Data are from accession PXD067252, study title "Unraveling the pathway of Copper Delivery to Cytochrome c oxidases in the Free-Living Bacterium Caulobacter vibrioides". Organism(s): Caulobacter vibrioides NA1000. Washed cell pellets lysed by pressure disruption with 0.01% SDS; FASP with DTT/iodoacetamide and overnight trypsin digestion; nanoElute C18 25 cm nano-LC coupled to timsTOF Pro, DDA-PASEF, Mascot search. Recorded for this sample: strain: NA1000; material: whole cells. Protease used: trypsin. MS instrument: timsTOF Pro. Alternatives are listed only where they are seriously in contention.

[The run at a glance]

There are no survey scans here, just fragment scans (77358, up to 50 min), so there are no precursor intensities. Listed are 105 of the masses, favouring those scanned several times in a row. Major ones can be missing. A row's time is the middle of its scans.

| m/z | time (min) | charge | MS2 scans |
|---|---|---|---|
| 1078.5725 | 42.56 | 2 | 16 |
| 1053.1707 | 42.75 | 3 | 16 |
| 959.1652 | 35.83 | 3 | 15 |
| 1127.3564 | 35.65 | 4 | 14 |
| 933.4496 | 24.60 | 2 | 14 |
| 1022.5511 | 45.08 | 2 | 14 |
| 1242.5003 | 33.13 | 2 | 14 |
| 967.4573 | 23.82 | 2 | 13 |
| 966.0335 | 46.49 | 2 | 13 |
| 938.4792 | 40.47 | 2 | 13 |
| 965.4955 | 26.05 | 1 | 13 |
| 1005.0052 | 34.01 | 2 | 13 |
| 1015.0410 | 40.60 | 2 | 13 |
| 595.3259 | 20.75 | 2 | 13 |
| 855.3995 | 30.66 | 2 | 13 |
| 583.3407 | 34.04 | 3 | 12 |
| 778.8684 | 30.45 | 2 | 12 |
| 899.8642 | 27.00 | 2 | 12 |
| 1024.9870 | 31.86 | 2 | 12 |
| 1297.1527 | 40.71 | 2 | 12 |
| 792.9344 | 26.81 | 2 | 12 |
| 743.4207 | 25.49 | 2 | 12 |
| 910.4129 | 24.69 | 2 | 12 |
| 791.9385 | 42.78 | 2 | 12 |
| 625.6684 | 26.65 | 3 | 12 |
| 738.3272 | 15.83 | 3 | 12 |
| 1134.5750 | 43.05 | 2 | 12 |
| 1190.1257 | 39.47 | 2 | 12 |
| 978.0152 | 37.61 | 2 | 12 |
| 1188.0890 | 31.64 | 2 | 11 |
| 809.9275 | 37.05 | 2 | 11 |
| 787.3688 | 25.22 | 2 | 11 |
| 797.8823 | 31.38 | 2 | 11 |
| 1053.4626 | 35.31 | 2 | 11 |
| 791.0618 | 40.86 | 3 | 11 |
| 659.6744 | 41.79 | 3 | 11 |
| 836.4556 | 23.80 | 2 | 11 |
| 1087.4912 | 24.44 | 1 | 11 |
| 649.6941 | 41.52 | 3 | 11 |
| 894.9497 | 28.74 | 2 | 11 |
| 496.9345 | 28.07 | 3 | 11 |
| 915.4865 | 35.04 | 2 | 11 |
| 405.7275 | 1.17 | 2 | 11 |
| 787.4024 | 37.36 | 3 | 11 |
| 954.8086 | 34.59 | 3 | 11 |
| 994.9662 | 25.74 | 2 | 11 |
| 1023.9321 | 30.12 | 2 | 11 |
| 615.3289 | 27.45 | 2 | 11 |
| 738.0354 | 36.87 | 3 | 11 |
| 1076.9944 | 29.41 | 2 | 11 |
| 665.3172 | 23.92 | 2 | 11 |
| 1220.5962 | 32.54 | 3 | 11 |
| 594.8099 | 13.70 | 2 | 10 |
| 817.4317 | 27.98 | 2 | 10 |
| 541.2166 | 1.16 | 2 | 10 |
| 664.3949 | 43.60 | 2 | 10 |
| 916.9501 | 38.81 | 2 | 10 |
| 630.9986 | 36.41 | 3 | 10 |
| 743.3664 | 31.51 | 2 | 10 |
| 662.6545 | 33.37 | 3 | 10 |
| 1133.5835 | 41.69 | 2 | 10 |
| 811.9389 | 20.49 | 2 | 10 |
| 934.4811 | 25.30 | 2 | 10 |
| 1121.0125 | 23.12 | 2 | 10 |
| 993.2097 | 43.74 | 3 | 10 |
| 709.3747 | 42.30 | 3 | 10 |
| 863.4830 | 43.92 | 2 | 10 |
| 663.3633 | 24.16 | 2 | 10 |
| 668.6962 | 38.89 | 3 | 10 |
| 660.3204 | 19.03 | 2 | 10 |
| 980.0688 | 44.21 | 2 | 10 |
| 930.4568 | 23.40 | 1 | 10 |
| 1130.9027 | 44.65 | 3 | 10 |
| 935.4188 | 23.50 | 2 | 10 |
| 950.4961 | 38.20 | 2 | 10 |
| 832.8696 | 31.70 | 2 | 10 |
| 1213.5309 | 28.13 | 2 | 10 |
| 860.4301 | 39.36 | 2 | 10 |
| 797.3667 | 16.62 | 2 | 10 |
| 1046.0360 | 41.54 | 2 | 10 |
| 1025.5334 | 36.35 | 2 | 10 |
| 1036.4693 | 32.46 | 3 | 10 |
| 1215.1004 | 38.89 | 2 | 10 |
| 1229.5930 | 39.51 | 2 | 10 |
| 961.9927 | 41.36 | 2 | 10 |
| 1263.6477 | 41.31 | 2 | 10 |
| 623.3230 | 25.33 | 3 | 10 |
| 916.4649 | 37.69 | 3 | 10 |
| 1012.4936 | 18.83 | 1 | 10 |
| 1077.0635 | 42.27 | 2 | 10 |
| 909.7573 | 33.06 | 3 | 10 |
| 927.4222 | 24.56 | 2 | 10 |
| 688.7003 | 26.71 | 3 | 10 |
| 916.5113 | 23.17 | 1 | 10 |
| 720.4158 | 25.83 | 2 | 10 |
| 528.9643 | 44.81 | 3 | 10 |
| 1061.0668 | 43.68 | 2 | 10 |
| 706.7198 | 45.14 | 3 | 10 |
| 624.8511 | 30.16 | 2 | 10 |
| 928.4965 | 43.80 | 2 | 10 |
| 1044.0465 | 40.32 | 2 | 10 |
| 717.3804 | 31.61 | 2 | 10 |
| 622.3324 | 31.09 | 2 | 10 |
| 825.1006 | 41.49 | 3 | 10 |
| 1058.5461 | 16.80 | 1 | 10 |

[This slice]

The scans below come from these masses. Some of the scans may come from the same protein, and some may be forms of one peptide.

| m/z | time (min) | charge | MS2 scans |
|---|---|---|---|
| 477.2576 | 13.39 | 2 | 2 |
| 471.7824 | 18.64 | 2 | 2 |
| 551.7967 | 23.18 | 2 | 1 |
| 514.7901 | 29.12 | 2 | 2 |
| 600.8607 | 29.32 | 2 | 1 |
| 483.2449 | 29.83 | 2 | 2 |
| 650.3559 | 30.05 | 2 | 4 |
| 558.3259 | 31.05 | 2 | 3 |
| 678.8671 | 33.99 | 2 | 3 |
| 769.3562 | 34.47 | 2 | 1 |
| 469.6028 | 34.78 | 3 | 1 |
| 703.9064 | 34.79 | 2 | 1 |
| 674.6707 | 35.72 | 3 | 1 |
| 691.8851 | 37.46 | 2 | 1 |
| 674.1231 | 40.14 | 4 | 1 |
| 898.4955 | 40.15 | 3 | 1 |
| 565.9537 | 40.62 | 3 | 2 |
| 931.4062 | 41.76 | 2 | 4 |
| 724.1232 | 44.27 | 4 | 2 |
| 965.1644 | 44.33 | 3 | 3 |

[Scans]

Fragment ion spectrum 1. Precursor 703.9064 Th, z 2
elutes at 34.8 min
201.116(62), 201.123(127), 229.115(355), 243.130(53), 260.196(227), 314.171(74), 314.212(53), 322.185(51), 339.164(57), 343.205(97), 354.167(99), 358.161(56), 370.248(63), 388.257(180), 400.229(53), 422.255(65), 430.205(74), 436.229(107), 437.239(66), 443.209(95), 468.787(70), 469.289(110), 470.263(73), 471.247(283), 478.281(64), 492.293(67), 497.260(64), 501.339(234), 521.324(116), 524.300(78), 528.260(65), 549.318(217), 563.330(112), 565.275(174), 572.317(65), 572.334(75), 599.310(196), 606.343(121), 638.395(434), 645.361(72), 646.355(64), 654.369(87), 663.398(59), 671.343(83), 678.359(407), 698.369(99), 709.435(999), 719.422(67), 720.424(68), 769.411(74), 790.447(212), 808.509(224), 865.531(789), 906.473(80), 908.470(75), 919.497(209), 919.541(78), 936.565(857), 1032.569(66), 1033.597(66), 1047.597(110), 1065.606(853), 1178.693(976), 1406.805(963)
Peptide: VEIEAGVAHIQLK
P(correct): 99%
Fragment assignments:
* 709.435 = y6
* 1178.693 = y11
* 1406.805 = parent
* 936.565 = y9
* 1065.606 = y10
* 865.531 = y8
* 638.395 = y5
* 229.115 = b2
* 471.247 = b4
* 501.339 = y4
* 260.196 = y2
* 808.509 = y7
* 599.310 = b6
* 388.257 = y3
* 201.123 = a2
* 1047.597 = y10-H2O
* 698.369 = b7
* 654.369 = y12²⁺
* 906.473 = b9
* 524.300 = y10-H2O²⁺
* 919.541 = y9-NH3
* 314.171 = int IEA
* 769.411 = b8
* 645.361 = y12-H2O²⁺
* 468.787 = y9²⁺
* 492.293 = int HIQL
* 370.248 = y3-H2O
* 314.212 = a3

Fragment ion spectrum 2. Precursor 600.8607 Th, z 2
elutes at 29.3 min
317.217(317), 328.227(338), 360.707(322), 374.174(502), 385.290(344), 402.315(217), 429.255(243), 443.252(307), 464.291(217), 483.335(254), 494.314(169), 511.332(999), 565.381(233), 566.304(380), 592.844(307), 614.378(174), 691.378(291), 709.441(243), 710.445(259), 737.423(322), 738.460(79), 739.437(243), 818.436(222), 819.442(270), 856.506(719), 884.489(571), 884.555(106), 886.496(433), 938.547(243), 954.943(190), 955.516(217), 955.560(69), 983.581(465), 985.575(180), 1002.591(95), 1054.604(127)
Peptide: RLIQPEFVAK
P(correct): 99%
Fragment assignments:
* 511.332 = b4
* 856.506 = a7
* 884.489 = b7
* 983.581 = b8
* 360.707 = b6-NH3²⁺
* 737.423 = b6
* 317.217 = y3
* 483.335 = a4
* 818.436 = y7
* 464.291 = y4
* 494.314 = b4-NH3
* 1054.604 = b9

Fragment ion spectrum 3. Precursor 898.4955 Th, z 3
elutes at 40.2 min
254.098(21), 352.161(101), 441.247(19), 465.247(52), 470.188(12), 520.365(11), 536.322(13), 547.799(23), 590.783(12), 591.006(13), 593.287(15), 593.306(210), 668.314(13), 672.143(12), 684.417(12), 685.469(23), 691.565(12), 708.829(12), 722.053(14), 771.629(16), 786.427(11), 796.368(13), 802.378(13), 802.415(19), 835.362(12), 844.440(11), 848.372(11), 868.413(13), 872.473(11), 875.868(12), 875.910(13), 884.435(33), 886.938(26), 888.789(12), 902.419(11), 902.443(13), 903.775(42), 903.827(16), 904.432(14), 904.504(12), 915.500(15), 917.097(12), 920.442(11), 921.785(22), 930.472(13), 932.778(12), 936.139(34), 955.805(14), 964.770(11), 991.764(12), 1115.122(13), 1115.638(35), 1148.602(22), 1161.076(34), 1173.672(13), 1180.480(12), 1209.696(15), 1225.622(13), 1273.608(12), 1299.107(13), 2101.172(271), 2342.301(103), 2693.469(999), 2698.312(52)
Peptide: DHVLQPPYVVKPNAEGSSVGVFIIK
P(correct): 60%
Fragment assignments:
* 2693.469 = parent
* 2101.172 = y20
* 593.306 = b5
* 2342.301 = y22
* 352.161 = b3
* 465.247 = b4
* 1148.602 = b10
* 1115.122 = y21²⁺
* 844.440 = b15²⁺

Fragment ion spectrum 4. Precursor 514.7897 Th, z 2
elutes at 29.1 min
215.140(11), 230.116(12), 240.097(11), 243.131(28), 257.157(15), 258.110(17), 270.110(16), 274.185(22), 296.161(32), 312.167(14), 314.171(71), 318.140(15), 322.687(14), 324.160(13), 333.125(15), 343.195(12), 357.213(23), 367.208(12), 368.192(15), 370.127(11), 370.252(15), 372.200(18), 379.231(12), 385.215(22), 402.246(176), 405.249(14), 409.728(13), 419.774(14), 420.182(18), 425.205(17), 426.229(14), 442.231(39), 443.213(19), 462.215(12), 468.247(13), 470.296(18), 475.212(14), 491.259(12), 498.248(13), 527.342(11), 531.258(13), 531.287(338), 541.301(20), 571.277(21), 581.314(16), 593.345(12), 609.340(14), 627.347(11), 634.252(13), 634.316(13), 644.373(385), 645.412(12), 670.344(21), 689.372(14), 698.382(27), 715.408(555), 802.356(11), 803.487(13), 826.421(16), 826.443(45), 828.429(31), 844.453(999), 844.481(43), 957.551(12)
Peptide: AIEALEQVR
P(correct): 99%
Fragment assignments:
* 844.453 = y7
* 715.408 = y6
* 644.373 = y5
* 531.287 = y4
* 402.246 = y3
* 314.171 = b3
* 826.443 = y7-H2O
* 442.231 = int ALEQ
* 296.161 = b3-H2O
* 698.382 = y6-NH3
* 274.185 = y2
* 443.213 = int EALE
* 258.110 = int EQ
* 257.157 = y2-NH3
* 322.687 = y5²⁺
* 230.116 = int EQ-CO
* 957.551 = y8
* 240.097 = int EQ-H2O
* 627.347 = y5-NH3

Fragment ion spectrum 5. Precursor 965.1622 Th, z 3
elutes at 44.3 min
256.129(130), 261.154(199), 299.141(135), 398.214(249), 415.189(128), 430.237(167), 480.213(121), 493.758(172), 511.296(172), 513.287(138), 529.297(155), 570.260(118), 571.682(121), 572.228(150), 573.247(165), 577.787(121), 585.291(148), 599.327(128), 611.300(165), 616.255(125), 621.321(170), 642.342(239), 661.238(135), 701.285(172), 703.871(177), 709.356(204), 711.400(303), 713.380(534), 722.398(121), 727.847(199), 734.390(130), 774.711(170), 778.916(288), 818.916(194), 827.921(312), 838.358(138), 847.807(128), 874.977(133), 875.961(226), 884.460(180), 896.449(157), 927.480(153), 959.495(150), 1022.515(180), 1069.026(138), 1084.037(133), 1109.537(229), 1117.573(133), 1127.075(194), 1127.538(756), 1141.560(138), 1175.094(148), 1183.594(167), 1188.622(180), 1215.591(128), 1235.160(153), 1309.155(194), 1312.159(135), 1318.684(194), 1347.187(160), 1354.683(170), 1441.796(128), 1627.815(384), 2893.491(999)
Peptide: LGSTAVSITHDLASAQTIGDEIAMLHGGK
P(correct): 90%
Fragment assignments:
* 2893.491 = parent
* 1127.538 = y11
* 713.380 = y7
* 1627.815 = y16
* 711.400 = b8-H2O
* 398.214 = y4
* 642.342 = y6
* 1109.537 = y11-H2O
* 261.154 = y3
* 818.916 = b17-NH3²⁺
* 1318.684 = y26²⁺
* 703.871 = b15-H2O²⁺
* 511.296 = y5
* 430.237 = b5
* 1183.594 = b24-NH3²⁺
* 529.297 = b6
* 959.495 = parent-NH3³⁺
* 874.977 = b18-H2O²⁺
* 1117.573 = b23-H2O²⁺

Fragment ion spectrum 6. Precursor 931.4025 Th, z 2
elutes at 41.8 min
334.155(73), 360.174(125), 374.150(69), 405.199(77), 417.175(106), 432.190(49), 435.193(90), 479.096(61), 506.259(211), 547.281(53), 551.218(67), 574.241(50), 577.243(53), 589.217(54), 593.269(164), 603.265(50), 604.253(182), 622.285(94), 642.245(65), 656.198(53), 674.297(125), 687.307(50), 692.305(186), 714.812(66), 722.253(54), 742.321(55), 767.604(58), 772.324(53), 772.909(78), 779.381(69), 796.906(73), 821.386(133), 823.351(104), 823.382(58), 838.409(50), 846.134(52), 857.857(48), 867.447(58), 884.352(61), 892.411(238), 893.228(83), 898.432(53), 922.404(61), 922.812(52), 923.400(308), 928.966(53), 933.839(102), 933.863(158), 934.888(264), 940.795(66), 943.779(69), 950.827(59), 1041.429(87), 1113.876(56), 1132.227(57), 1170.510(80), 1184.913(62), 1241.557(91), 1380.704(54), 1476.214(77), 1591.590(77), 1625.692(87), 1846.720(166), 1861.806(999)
Peptide: FATDWADYAEWTTER
P(correct): 99%
Fragment assignments:
* 1861.806 = parent
* 892.411 = y7
* 506.259 = y4
* 692.305 = b6
* 821.386 = y6
* 674.297 = b6-H2O
* 417.175 = b4-H2O
* 1241.557 = y10
* 435.193 = b4
* 1041.429 = b9
* 1625.692 = y13-H2O
* 1170.510 = y9
* 922.404 = parent-H2O²⁺
* 577.243 = y9-NH3²⁺
* 603.265 = b5-H2O
* 857.857 = y14²⁺

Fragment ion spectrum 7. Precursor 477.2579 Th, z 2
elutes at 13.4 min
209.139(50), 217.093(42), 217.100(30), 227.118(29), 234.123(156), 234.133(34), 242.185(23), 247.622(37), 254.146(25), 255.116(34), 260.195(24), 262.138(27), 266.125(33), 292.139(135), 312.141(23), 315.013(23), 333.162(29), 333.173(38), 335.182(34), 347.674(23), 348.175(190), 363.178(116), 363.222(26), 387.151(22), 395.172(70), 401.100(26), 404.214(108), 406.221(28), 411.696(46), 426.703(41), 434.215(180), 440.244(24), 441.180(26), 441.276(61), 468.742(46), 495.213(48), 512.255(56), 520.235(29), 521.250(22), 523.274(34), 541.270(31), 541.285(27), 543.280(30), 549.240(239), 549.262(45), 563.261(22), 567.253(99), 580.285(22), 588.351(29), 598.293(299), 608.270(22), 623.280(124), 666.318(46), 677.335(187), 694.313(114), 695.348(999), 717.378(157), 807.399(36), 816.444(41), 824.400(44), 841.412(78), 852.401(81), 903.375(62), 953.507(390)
Peptide: HVEEQALK
P(correct): 90%
Fragment assignments:
* 953.507 = parent
* 717.378 = y6
* 623.280 = b5
* 694.313 = b6
* 209.139 = a2
* 495.213 = b4
* 666.318 = a6
* 468.742 = parent-NH3²⁺
* 816.444 = y7
* 807.399 = b7
* 260.195 = y2
* 242.185 = y2-H2O
* 312.141 = b5²⁺

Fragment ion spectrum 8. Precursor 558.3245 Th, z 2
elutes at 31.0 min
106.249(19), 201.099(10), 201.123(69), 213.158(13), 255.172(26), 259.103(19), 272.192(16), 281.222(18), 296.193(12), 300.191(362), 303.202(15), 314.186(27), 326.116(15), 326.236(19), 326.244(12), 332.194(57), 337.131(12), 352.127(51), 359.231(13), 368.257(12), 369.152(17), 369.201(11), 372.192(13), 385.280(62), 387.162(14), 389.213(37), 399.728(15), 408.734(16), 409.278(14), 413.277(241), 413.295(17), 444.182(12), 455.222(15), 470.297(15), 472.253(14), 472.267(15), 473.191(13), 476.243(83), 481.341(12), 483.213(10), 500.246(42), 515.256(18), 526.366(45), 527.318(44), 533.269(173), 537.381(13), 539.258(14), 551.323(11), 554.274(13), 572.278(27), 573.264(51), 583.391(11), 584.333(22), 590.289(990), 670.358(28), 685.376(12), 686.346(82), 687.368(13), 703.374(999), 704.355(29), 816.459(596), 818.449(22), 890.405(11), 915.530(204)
Peptide: SLVIIGGSGQGK
P(correct): 99%
Fragment assignments:
* 703.374 = y8
* 590.289 = y7
* 816.459 = y9
* 300.191 = b3
* 413.277 = b4
* 915.530 = y10
* 533.269 = y6
* 476.243 = y5
* 686.346 = y8-NH3
* 201.123 = b2
* 385.280 = a4
* 332.194 = y3
* 573.264 = y7-NH3
* 526.366 = b5
* 389.213 = y4
* 572.278 = y7-H2O
* 259.103 = int GGSG
* 515.256 = y6-H2O
* 408.734 = y9²⁺
* 399.728 = y9-H2O²⁺
* 372.192 = y4-NH3
* 213.158 = int LV
* 326.244 = int LVI
* 583.391 = b6

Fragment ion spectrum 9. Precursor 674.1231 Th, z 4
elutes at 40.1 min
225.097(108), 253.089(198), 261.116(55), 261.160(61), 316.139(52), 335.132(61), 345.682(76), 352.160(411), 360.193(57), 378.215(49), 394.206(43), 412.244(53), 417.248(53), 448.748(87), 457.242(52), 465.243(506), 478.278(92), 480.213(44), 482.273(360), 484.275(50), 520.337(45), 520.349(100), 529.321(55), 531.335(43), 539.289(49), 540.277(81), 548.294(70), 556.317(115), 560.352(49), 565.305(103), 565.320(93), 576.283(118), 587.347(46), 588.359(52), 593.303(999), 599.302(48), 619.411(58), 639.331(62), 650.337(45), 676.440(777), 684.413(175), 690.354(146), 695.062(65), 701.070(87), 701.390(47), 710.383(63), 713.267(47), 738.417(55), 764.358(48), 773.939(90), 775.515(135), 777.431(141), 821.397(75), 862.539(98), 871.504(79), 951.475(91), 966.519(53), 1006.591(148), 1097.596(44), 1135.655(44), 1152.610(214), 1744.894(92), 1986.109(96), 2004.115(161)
Peptide: DHVLQPPYVVKPNAEGSSVGVFIIK
P(correct): 99%
Fragment assignments:
* 593.303 = b5
* 676.440 = y6
* 465.243 = b4
* 352.160 = b3
* 253.089 = b2
* 2004.115 = y19
* 1006.591 = y10
* 690.354 = b6
* 775.515 = y7
* 576.283 = b5-NH3
* 225.097 = a2
* 565.305 = a5
* 520.349 = y4
* 862.539 = y8
* 1986.109 = y19-H2O
* 478.278 = int HVLQ
* 1744.894 = b16
* 951.475 = b18-NH3²⁺
* 701.070 = y20³⁺
* 345.682 = b6²⁺
* 261.160 = int FI
* 619.411 = y5
* 360.193 = int PYV
* 417.248 = int GVFI
* 457.242 = int PPYV
* 1135.655 = y11
* 394.206 = b7²⁺

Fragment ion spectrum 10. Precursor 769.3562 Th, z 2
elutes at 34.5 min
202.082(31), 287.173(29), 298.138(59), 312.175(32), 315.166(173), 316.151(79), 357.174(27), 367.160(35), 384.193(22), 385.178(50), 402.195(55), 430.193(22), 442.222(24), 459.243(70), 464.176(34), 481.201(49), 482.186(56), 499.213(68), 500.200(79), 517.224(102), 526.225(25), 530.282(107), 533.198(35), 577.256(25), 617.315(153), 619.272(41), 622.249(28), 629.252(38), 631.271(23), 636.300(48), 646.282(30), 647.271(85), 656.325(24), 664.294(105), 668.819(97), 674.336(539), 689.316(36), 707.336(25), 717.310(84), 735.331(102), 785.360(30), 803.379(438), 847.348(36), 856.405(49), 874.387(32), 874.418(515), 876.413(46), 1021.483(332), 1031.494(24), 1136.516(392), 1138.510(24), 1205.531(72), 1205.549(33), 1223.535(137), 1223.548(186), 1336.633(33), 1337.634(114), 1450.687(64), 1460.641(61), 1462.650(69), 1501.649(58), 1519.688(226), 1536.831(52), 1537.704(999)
Peptide: no peptide assigned

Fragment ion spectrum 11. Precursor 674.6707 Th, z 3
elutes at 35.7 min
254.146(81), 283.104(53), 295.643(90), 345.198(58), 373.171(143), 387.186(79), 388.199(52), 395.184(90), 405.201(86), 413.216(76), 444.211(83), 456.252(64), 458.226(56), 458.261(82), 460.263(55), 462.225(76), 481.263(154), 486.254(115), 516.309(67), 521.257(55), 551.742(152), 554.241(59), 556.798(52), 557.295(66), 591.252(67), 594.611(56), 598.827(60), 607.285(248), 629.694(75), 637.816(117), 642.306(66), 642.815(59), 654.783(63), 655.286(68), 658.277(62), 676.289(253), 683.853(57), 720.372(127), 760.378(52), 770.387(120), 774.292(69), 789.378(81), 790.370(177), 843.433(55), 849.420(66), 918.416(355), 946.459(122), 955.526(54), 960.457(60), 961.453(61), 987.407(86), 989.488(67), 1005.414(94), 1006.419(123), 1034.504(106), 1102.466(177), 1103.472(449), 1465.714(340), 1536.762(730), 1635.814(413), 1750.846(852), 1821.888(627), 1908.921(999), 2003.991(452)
Peptide: LSADVAERFPSELSGGMQK
P(correct): 98%
Fragment assignments:
* 1908.921 = y18
* 1750.846 = y16
* 1536.762 = y14
* 1821.888 = y17
* 1635.814 = y15
* 1465.714 = y13
* 607.285 = y6
* 373.171 = int SADV
* 720.372 = y7
* 946.459 = y18-NH3²⁺
* 486.254 = b5
* 458.261 = a5
* 254.146 = b3-H2O
* 387.186 = b4
* 413.216 = b8-NH3²⁺
* 989.488 = b9
* 557.295 = b6
* 849.420 = y8
* 642.815 = b12-H2O²⁺
* 760.378 = y14-NH3²⁺

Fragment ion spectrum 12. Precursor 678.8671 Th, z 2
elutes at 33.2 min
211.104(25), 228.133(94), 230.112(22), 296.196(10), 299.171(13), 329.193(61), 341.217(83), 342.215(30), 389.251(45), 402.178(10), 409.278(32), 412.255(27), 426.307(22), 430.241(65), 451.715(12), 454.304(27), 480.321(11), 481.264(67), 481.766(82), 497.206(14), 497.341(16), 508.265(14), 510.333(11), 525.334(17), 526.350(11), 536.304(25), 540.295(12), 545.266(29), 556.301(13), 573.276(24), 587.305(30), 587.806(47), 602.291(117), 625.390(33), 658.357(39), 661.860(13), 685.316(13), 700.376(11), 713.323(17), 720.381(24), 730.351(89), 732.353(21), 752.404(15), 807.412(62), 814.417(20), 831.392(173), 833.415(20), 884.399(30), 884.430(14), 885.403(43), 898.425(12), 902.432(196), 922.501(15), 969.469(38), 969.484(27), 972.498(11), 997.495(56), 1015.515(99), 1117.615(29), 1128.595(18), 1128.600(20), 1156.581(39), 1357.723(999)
Peptide: no reliable match

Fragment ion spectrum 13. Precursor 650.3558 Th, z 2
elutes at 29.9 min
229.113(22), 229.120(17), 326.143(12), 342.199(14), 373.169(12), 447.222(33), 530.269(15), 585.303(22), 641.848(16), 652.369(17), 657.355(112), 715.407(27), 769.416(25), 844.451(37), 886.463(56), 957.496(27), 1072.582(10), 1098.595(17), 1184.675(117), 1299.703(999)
Against scan 4, the neutral mass is about 271.13 Da heavier. Recurring here: scan 4's y6 and y7. Shifted by that mass: scan 4's b3 to 585.303 (b5 here).
Peptide: DRAIEALEQVR
P(correct): 90%
Fragment assignments:
* 1299.703 = parent
* 1184.675 = y10
* 844.451 = y7
* 715.407 = y6
* 769.416 = b7
* 585.303 = b5
* 641.848 = parent-NH3²⁺
* 326.143 = b3-NH3
Further peaks fit a co-eluting peptide: IDLATQPIGQDK, charge 2, m/z 649.85; its peaks: b2 229.120, y4 447.222, y6 657.355, y8 886.463, y9 957.496

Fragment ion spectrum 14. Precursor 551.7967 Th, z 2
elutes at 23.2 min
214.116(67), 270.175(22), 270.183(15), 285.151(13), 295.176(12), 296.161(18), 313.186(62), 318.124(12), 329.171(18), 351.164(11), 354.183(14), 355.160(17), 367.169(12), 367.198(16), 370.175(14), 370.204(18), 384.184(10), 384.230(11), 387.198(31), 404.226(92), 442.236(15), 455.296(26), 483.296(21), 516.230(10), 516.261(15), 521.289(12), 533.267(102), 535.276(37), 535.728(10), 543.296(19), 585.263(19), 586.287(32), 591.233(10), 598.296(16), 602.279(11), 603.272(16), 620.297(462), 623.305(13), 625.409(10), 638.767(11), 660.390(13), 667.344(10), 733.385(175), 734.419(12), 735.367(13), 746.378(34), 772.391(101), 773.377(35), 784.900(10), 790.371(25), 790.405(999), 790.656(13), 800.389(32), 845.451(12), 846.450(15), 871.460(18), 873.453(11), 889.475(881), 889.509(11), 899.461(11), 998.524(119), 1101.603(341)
Peptide: NVVGLSETQR
P(correct): 99%
Fragment assignments:
* 790.405 = y7
* 889.475 = y8
* 620.297 = y5
* 733.385 = y6
* 533.267 = y4
* 772.391 = y7-H2O
* 404.226 = y3
* 214.116 = b2
* 313.186 = b3
* 773.377 = y7-NH3
* 387.198 = y3-NH3
* 455.296 = a5
* 483.296 = b5
* 370.204 = b4
* 871.460 = y8-H2O
* 296.161 = b3-NH3
* 603.272 = y5-NH3
* 367.198 = y6²⁺
* 270.183 = int VGL
* 295.176 = b3-H2O

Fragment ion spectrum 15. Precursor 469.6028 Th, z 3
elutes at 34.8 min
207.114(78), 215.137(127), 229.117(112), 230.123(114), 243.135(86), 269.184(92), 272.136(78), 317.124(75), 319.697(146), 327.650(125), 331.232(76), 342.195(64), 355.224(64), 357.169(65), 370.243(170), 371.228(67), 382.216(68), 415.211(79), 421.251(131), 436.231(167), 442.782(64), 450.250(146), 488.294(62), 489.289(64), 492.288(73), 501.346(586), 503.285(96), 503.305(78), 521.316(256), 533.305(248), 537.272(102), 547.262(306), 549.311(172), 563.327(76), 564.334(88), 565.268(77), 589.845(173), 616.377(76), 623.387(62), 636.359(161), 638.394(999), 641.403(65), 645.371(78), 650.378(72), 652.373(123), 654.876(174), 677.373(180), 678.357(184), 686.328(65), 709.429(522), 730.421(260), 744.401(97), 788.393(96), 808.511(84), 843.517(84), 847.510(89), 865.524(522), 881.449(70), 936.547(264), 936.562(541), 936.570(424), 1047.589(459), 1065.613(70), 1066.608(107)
The same neutral mass as scan 1, in a different charge state and at about the same time. The peaks in common include that scan's b2, y4, y5, y6, y7, y8, y9 and y10.
Peptide: VEIEAGVAHIQLK
P(correct): 99%
Fragment assignments:
* 638.394 = y5
* 501.346 = y4
* 936.562 = y9
* 709.429 = y6
* 865.524 = y8
* 1047.589 = y10-H2O
* 533.305 = y10²⁺
* 589.845 = y11²⁺
* 370.243 = y3-H2O
* 319.697 = y5²⁺
* 215.137 = int EI-CO
* 229.117 = b2
* 243.135 = int EI
* 808.511 = y7
* 645.371 = y12-H2O²⁺
* 1065.613 = y10
* 371.228 = y3-NH3
* 355.224 = y6²⁺

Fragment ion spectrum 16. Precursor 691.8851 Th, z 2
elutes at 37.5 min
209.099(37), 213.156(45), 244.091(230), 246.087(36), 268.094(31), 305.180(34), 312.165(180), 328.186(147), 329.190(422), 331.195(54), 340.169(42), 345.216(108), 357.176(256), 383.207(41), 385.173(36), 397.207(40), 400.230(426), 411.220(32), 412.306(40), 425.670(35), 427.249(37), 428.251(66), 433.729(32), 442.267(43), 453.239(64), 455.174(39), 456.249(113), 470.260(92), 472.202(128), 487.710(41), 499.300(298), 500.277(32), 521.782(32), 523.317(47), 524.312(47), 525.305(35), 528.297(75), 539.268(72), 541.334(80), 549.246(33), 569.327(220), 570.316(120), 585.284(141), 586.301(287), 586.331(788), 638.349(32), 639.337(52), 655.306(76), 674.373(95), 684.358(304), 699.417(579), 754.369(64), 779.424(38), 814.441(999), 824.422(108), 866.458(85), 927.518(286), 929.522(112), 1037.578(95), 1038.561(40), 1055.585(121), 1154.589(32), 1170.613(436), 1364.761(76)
Peptide: VLDQLDLSVAPGR
P(correct): 99%
Fragment assignments:
* 814.441 = y8
* 586.331 = y6
* 699.417 = y7
* 1170.613 = y11
* 400.230 = y4
* 329.190 = y3
* 684.358 = b6
* 499.300 = y5
* 927.518 = y9
* 357.176 = int LDQ
* 244.091 = int DQ
* 569.327 = b5
* 312.165 = y3-NH3
* 328.186 = b3
* 472.202 = int DQLD
* 1055.585 = y10
* 456.249 = b4
* 1037.578 = y10-H2O
* 470.260 = int LDQL
* 866.458 = b8-H2O
* 541.334 = a5
* 528.297 = y10²⁺
* 428.251 = a4
* 213.156 = b2
* 383.207 = y4-NH3
* 1038.561 = y10-NH3
* 779.424 = b7-H2O

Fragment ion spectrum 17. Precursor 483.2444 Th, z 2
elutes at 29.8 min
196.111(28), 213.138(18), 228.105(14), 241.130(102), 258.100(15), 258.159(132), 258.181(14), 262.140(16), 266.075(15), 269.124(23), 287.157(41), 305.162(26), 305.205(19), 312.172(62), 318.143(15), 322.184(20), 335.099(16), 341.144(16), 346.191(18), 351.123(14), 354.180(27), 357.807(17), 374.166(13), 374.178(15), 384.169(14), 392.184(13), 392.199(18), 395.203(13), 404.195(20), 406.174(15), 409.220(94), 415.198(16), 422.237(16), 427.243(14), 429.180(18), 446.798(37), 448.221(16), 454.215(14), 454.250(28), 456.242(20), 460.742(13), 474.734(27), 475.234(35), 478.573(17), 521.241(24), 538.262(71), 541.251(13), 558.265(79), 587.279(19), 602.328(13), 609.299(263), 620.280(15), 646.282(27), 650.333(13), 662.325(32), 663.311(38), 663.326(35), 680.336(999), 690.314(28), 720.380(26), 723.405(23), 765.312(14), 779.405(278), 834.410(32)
Peptide: WVAAESFR
P(correct): 99%
Fragment assignments:
* 680.336 = y6
* 779.405 = y7
* 609.299 = y5
* 258.159 = a2
* 409.220 = y3
* 538.262 = y4
* 663.311 = y6-NH3
* 662.325 = y6-H2O
* 474.734 = parent-NH3²⁺
* 305.162 = y2-NH3
* 521.241 = y4-NH3
* 322.184 = y2

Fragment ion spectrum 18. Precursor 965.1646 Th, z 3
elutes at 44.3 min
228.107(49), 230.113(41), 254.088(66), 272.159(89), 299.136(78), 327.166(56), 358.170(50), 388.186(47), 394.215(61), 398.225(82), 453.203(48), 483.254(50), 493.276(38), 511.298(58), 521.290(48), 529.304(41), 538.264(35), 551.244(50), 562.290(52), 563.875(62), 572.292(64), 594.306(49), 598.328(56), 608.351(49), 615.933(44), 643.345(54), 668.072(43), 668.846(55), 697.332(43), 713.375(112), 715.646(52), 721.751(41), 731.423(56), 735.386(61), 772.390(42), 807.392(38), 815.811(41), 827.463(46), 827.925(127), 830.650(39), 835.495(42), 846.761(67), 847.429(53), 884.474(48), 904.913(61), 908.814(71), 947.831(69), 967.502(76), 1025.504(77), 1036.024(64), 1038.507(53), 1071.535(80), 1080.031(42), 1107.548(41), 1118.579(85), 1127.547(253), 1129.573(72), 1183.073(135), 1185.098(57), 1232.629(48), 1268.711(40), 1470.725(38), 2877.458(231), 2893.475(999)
The same precursor as scan 5 and at about the same time. The peaks in common include scan 5's b6, y5, y7 and y11.
Peptide: LGSTAVSITHDLASAQTIGDEIAMLHGGK
P(correct): 90%
Fragment assignments:
* 2893.475 = parent
* 1127.547 = y11
* 1183.073 = y23²⁺
* 713.375 = y7
* 1025.504 = b21-H2O²⁺
* 967.502 = b10
* 735.386 = y14²⁺
* 511.298 = y5
* 598.328 = b12²⁺
* 1232.629 = y24²⁺
* 529.304 = b6

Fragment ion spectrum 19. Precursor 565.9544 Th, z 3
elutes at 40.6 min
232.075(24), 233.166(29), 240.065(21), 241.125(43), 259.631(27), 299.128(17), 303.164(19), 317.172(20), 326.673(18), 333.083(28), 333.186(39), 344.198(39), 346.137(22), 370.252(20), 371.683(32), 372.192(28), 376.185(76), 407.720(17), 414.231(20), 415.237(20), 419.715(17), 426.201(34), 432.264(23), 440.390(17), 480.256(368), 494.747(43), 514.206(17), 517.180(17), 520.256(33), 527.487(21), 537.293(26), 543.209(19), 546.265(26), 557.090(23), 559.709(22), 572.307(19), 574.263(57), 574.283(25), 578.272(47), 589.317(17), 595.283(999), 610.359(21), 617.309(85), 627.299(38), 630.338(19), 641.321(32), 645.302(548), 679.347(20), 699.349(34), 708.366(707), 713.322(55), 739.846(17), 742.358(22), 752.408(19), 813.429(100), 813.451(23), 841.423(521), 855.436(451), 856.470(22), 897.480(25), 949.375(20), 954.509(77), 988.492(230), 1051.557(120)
Peptide: KLGDC(+57.02)APVFLDFTRG
P(correct): 99%
Fragment assignments:
* 595.283 = y5
* 708.366 = y6
* 645.302 = b6
* 841.423 = b8
* 855.436 = y7
* 480.256 = y4
* 988.492 = b9
* 1051.557 = y9
* 813.429 = a8
* 617.309 = a6
* 954.509 = y8
* 376.185 = int FLD
* 574.263 = b5
* 494.747 = b9²⁺
* 333.186 = y3
* 344.198 = int PVF
* 371.683 = b7²⁺
* 333.083 = int GDC(+57.02)
* 232.075 = int C(+57.02)A
* 742.358 = b7
* 414.231 = b4
* 415.237 = int APVF
* 572.307 = int PVFLD

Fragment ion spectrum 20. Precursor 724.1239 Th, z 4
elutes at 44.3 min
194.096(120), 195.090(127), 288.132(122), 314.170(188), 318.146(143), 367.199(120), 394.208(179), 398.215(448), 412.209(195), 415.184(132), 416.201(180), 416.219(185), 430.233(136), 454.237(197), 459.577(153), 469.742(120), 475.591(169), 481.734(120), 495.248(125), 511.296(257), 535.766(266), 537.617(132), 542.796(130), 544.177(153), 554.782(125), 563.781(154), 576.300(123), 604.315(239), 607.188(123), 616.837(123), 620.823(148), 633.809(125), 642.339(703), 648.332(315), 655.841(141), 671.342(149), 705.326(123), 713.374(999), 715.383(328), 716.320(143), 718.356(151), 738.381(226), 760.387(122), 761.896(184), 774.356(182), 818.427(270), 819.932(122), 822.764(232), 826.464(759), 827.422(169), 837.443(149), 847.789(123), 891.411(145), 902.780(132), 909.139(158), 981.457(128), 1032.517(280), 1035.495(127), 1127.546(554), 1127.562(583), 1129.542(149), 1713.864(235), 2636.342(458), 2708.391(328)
The same neutral mass as scan 5, in a different charge state and at about the same time. Shared peaks include scan 5's b5, y4, y5, y6, y7 and y11.
Peptide: LGSTAVSITHDLASAQTIGDEIAMLHGGK
P(correct): 90%
Fragment assignments:
* 713.374 = y7
* 826.464 = y8
* 642.339 = y6
* 1127.546 = y11
* 2636.342 = y26
* 398.215 = y4
* 1032.517 = y20²⁺
* 818.427 = b17-H2O²⁺
* 535.766 = y10²⁺
* 511.296 = y5
* 314.170 = int EIA
* 761.896 = y15-H2O²⁺
* 827.422 = b17²⁺
* 671.342 = y13²⁺
* 620.823 = y12²⁺
* 430.233 = b5
* 415.184 = int IGDE
* 195.090 = int HG
* 469.742 = y9-NH3²⁺

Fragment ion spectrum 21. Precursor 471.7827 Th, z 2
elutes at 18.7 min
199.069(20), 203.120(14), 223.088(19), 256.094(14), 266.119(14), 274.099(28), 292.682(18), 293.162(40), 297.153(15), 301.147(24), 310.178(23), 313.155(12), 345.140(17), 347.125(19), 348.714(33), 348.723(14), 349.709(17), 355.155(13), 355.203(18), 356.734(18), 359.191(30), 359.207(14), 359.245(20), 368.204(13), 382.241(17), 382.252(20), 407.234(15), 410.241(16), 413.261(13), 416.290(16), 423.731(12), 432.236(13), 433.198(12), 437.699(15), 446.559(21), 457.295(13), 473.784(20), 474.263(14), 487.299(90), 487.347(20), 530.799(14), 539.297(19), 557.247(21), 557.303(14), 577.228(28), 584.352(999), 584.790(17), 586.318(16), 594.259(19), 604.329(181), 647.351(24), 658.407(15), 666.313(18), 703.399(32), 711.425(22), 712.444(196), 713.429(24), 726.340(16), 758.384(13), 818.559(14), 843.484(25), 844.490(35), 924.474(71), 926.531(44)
Peptide: VMKPGAALR
P(correct): 99%
Fragment assignments:
* 584.352 = y6
* 712.444 = y7
* 487.299 = y5
* 843.484 = y8
* 359.245 = y3
* 292.682 = y6²⁺
* 356.734 = y7²⁺
* 410.241 = int PGAAL
* 359.207 = b3
* 203.120 = a2

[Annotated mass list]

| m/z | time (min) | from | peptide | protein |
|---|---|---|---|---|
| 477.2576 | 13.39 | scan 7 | HVEEQALK | trmB |
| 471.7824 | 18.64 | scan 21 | VMKPGAALR | trmB |
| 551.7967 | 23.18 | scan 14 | NVVGLSETQR | Organic solvent resistance transport system ATP-binding protein (A0A0H3CG33) |
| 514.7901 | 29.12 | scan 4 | AIEALEQVR | Organic solvent resistance transport system ATP-binding protein (A0A0H3CG33) |
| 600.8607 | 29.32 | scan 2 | RLIQPEFVAK | trmB |
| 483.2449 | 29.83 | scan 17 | WVAAESFR | Delta 3,5-delta2,4-dienoyl-CoA isomerase (A0A0H3C541) |
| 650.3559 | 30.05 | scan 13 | DRAIEALEQVR | Organic solvent resistance transport system ATP-binding protein (A0A0H3CG33) |
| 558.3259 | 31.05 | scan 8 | SLVIIGGSGQGK | Organic solvent resistance transport system ATP-binding protein (A0A0H3CG33) |
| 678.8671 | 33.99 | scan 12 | unassigned | - |
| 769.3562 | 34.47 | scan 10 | unassigned | - |
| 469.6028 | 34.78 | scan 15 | VEIEAGVAHIQLK | Delta 3,5-delta2,4-dienoyl-CoA isomerase (A0A0H3C541) |
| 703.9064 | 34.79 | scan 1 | VEIEAGVAHIQLK | Delta 3,5-delta2,4-dienoyl-CoA isomerase (A0A0H3C541) |
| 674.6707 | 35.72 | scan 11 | LSADVAERFPSELSGGMQK | Organic solvent resistance transport system ATP-binding protein (A0A0H3CG33) |
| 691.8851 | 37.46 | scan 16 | VLDQLDLSVAPGR | Organic solvent resistance transport system ATP-binding protein (A0A0H3CG33) |
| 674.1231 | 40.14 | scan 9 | DHVLQPPYVVKPNAEGSSVGVFIIK | ddl |
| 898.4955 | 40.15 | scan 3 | DHVLQPPYVVKPNAEGSSVGVFIIK (uncertain) | ddl, if the peptide is right |
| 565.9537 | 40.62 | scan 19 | KLGDC(+57.02)APVFLDFTRG | trmB |
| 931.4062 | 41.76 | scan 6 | FATDWADYAEWTTER | trmB |
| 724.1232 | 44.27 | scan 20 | LGSTAVSITHDLASAQTIGDEIAMLHGGK | Organic solvent resistance transport system ATP-binding protein (A0A0H3CG33) |
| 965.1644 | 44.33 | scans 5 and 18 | LGSTAVSITHDLASAQTIGDEIAMLHGGK | Organic solvent resistance transport system ATP-binding protein (A0A0H3CG33) |

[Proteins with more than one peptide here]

- Scans 1, 15 and 17: 2 peptides of Delta 3,5-delta2,4-dienoyl-CoA isomerase (CCNA_00358, A0A0H3C541). These scans cover residues 14-26 and 91-98 of its 286 residues.
- Scans 2, 6, 7, 19 and 21: 5 peptides of tRNA (guanine-N(7)-)-methyltransferase (trmB, B8GX04). These scans cover residues 96-103, 144-153, 157-180 and 212-226 of its 226 residues.
- Scans 4, 5, 8, 11, 13, 14, 16, 18 and 20: 7 peptides of Organic solvent resistance transport system ATP-binding protein (CCNA_03810, A0A0H3CG33). These scans cover residues 22-46, 70-79, 122-151 and 194-222 of its 256 residues.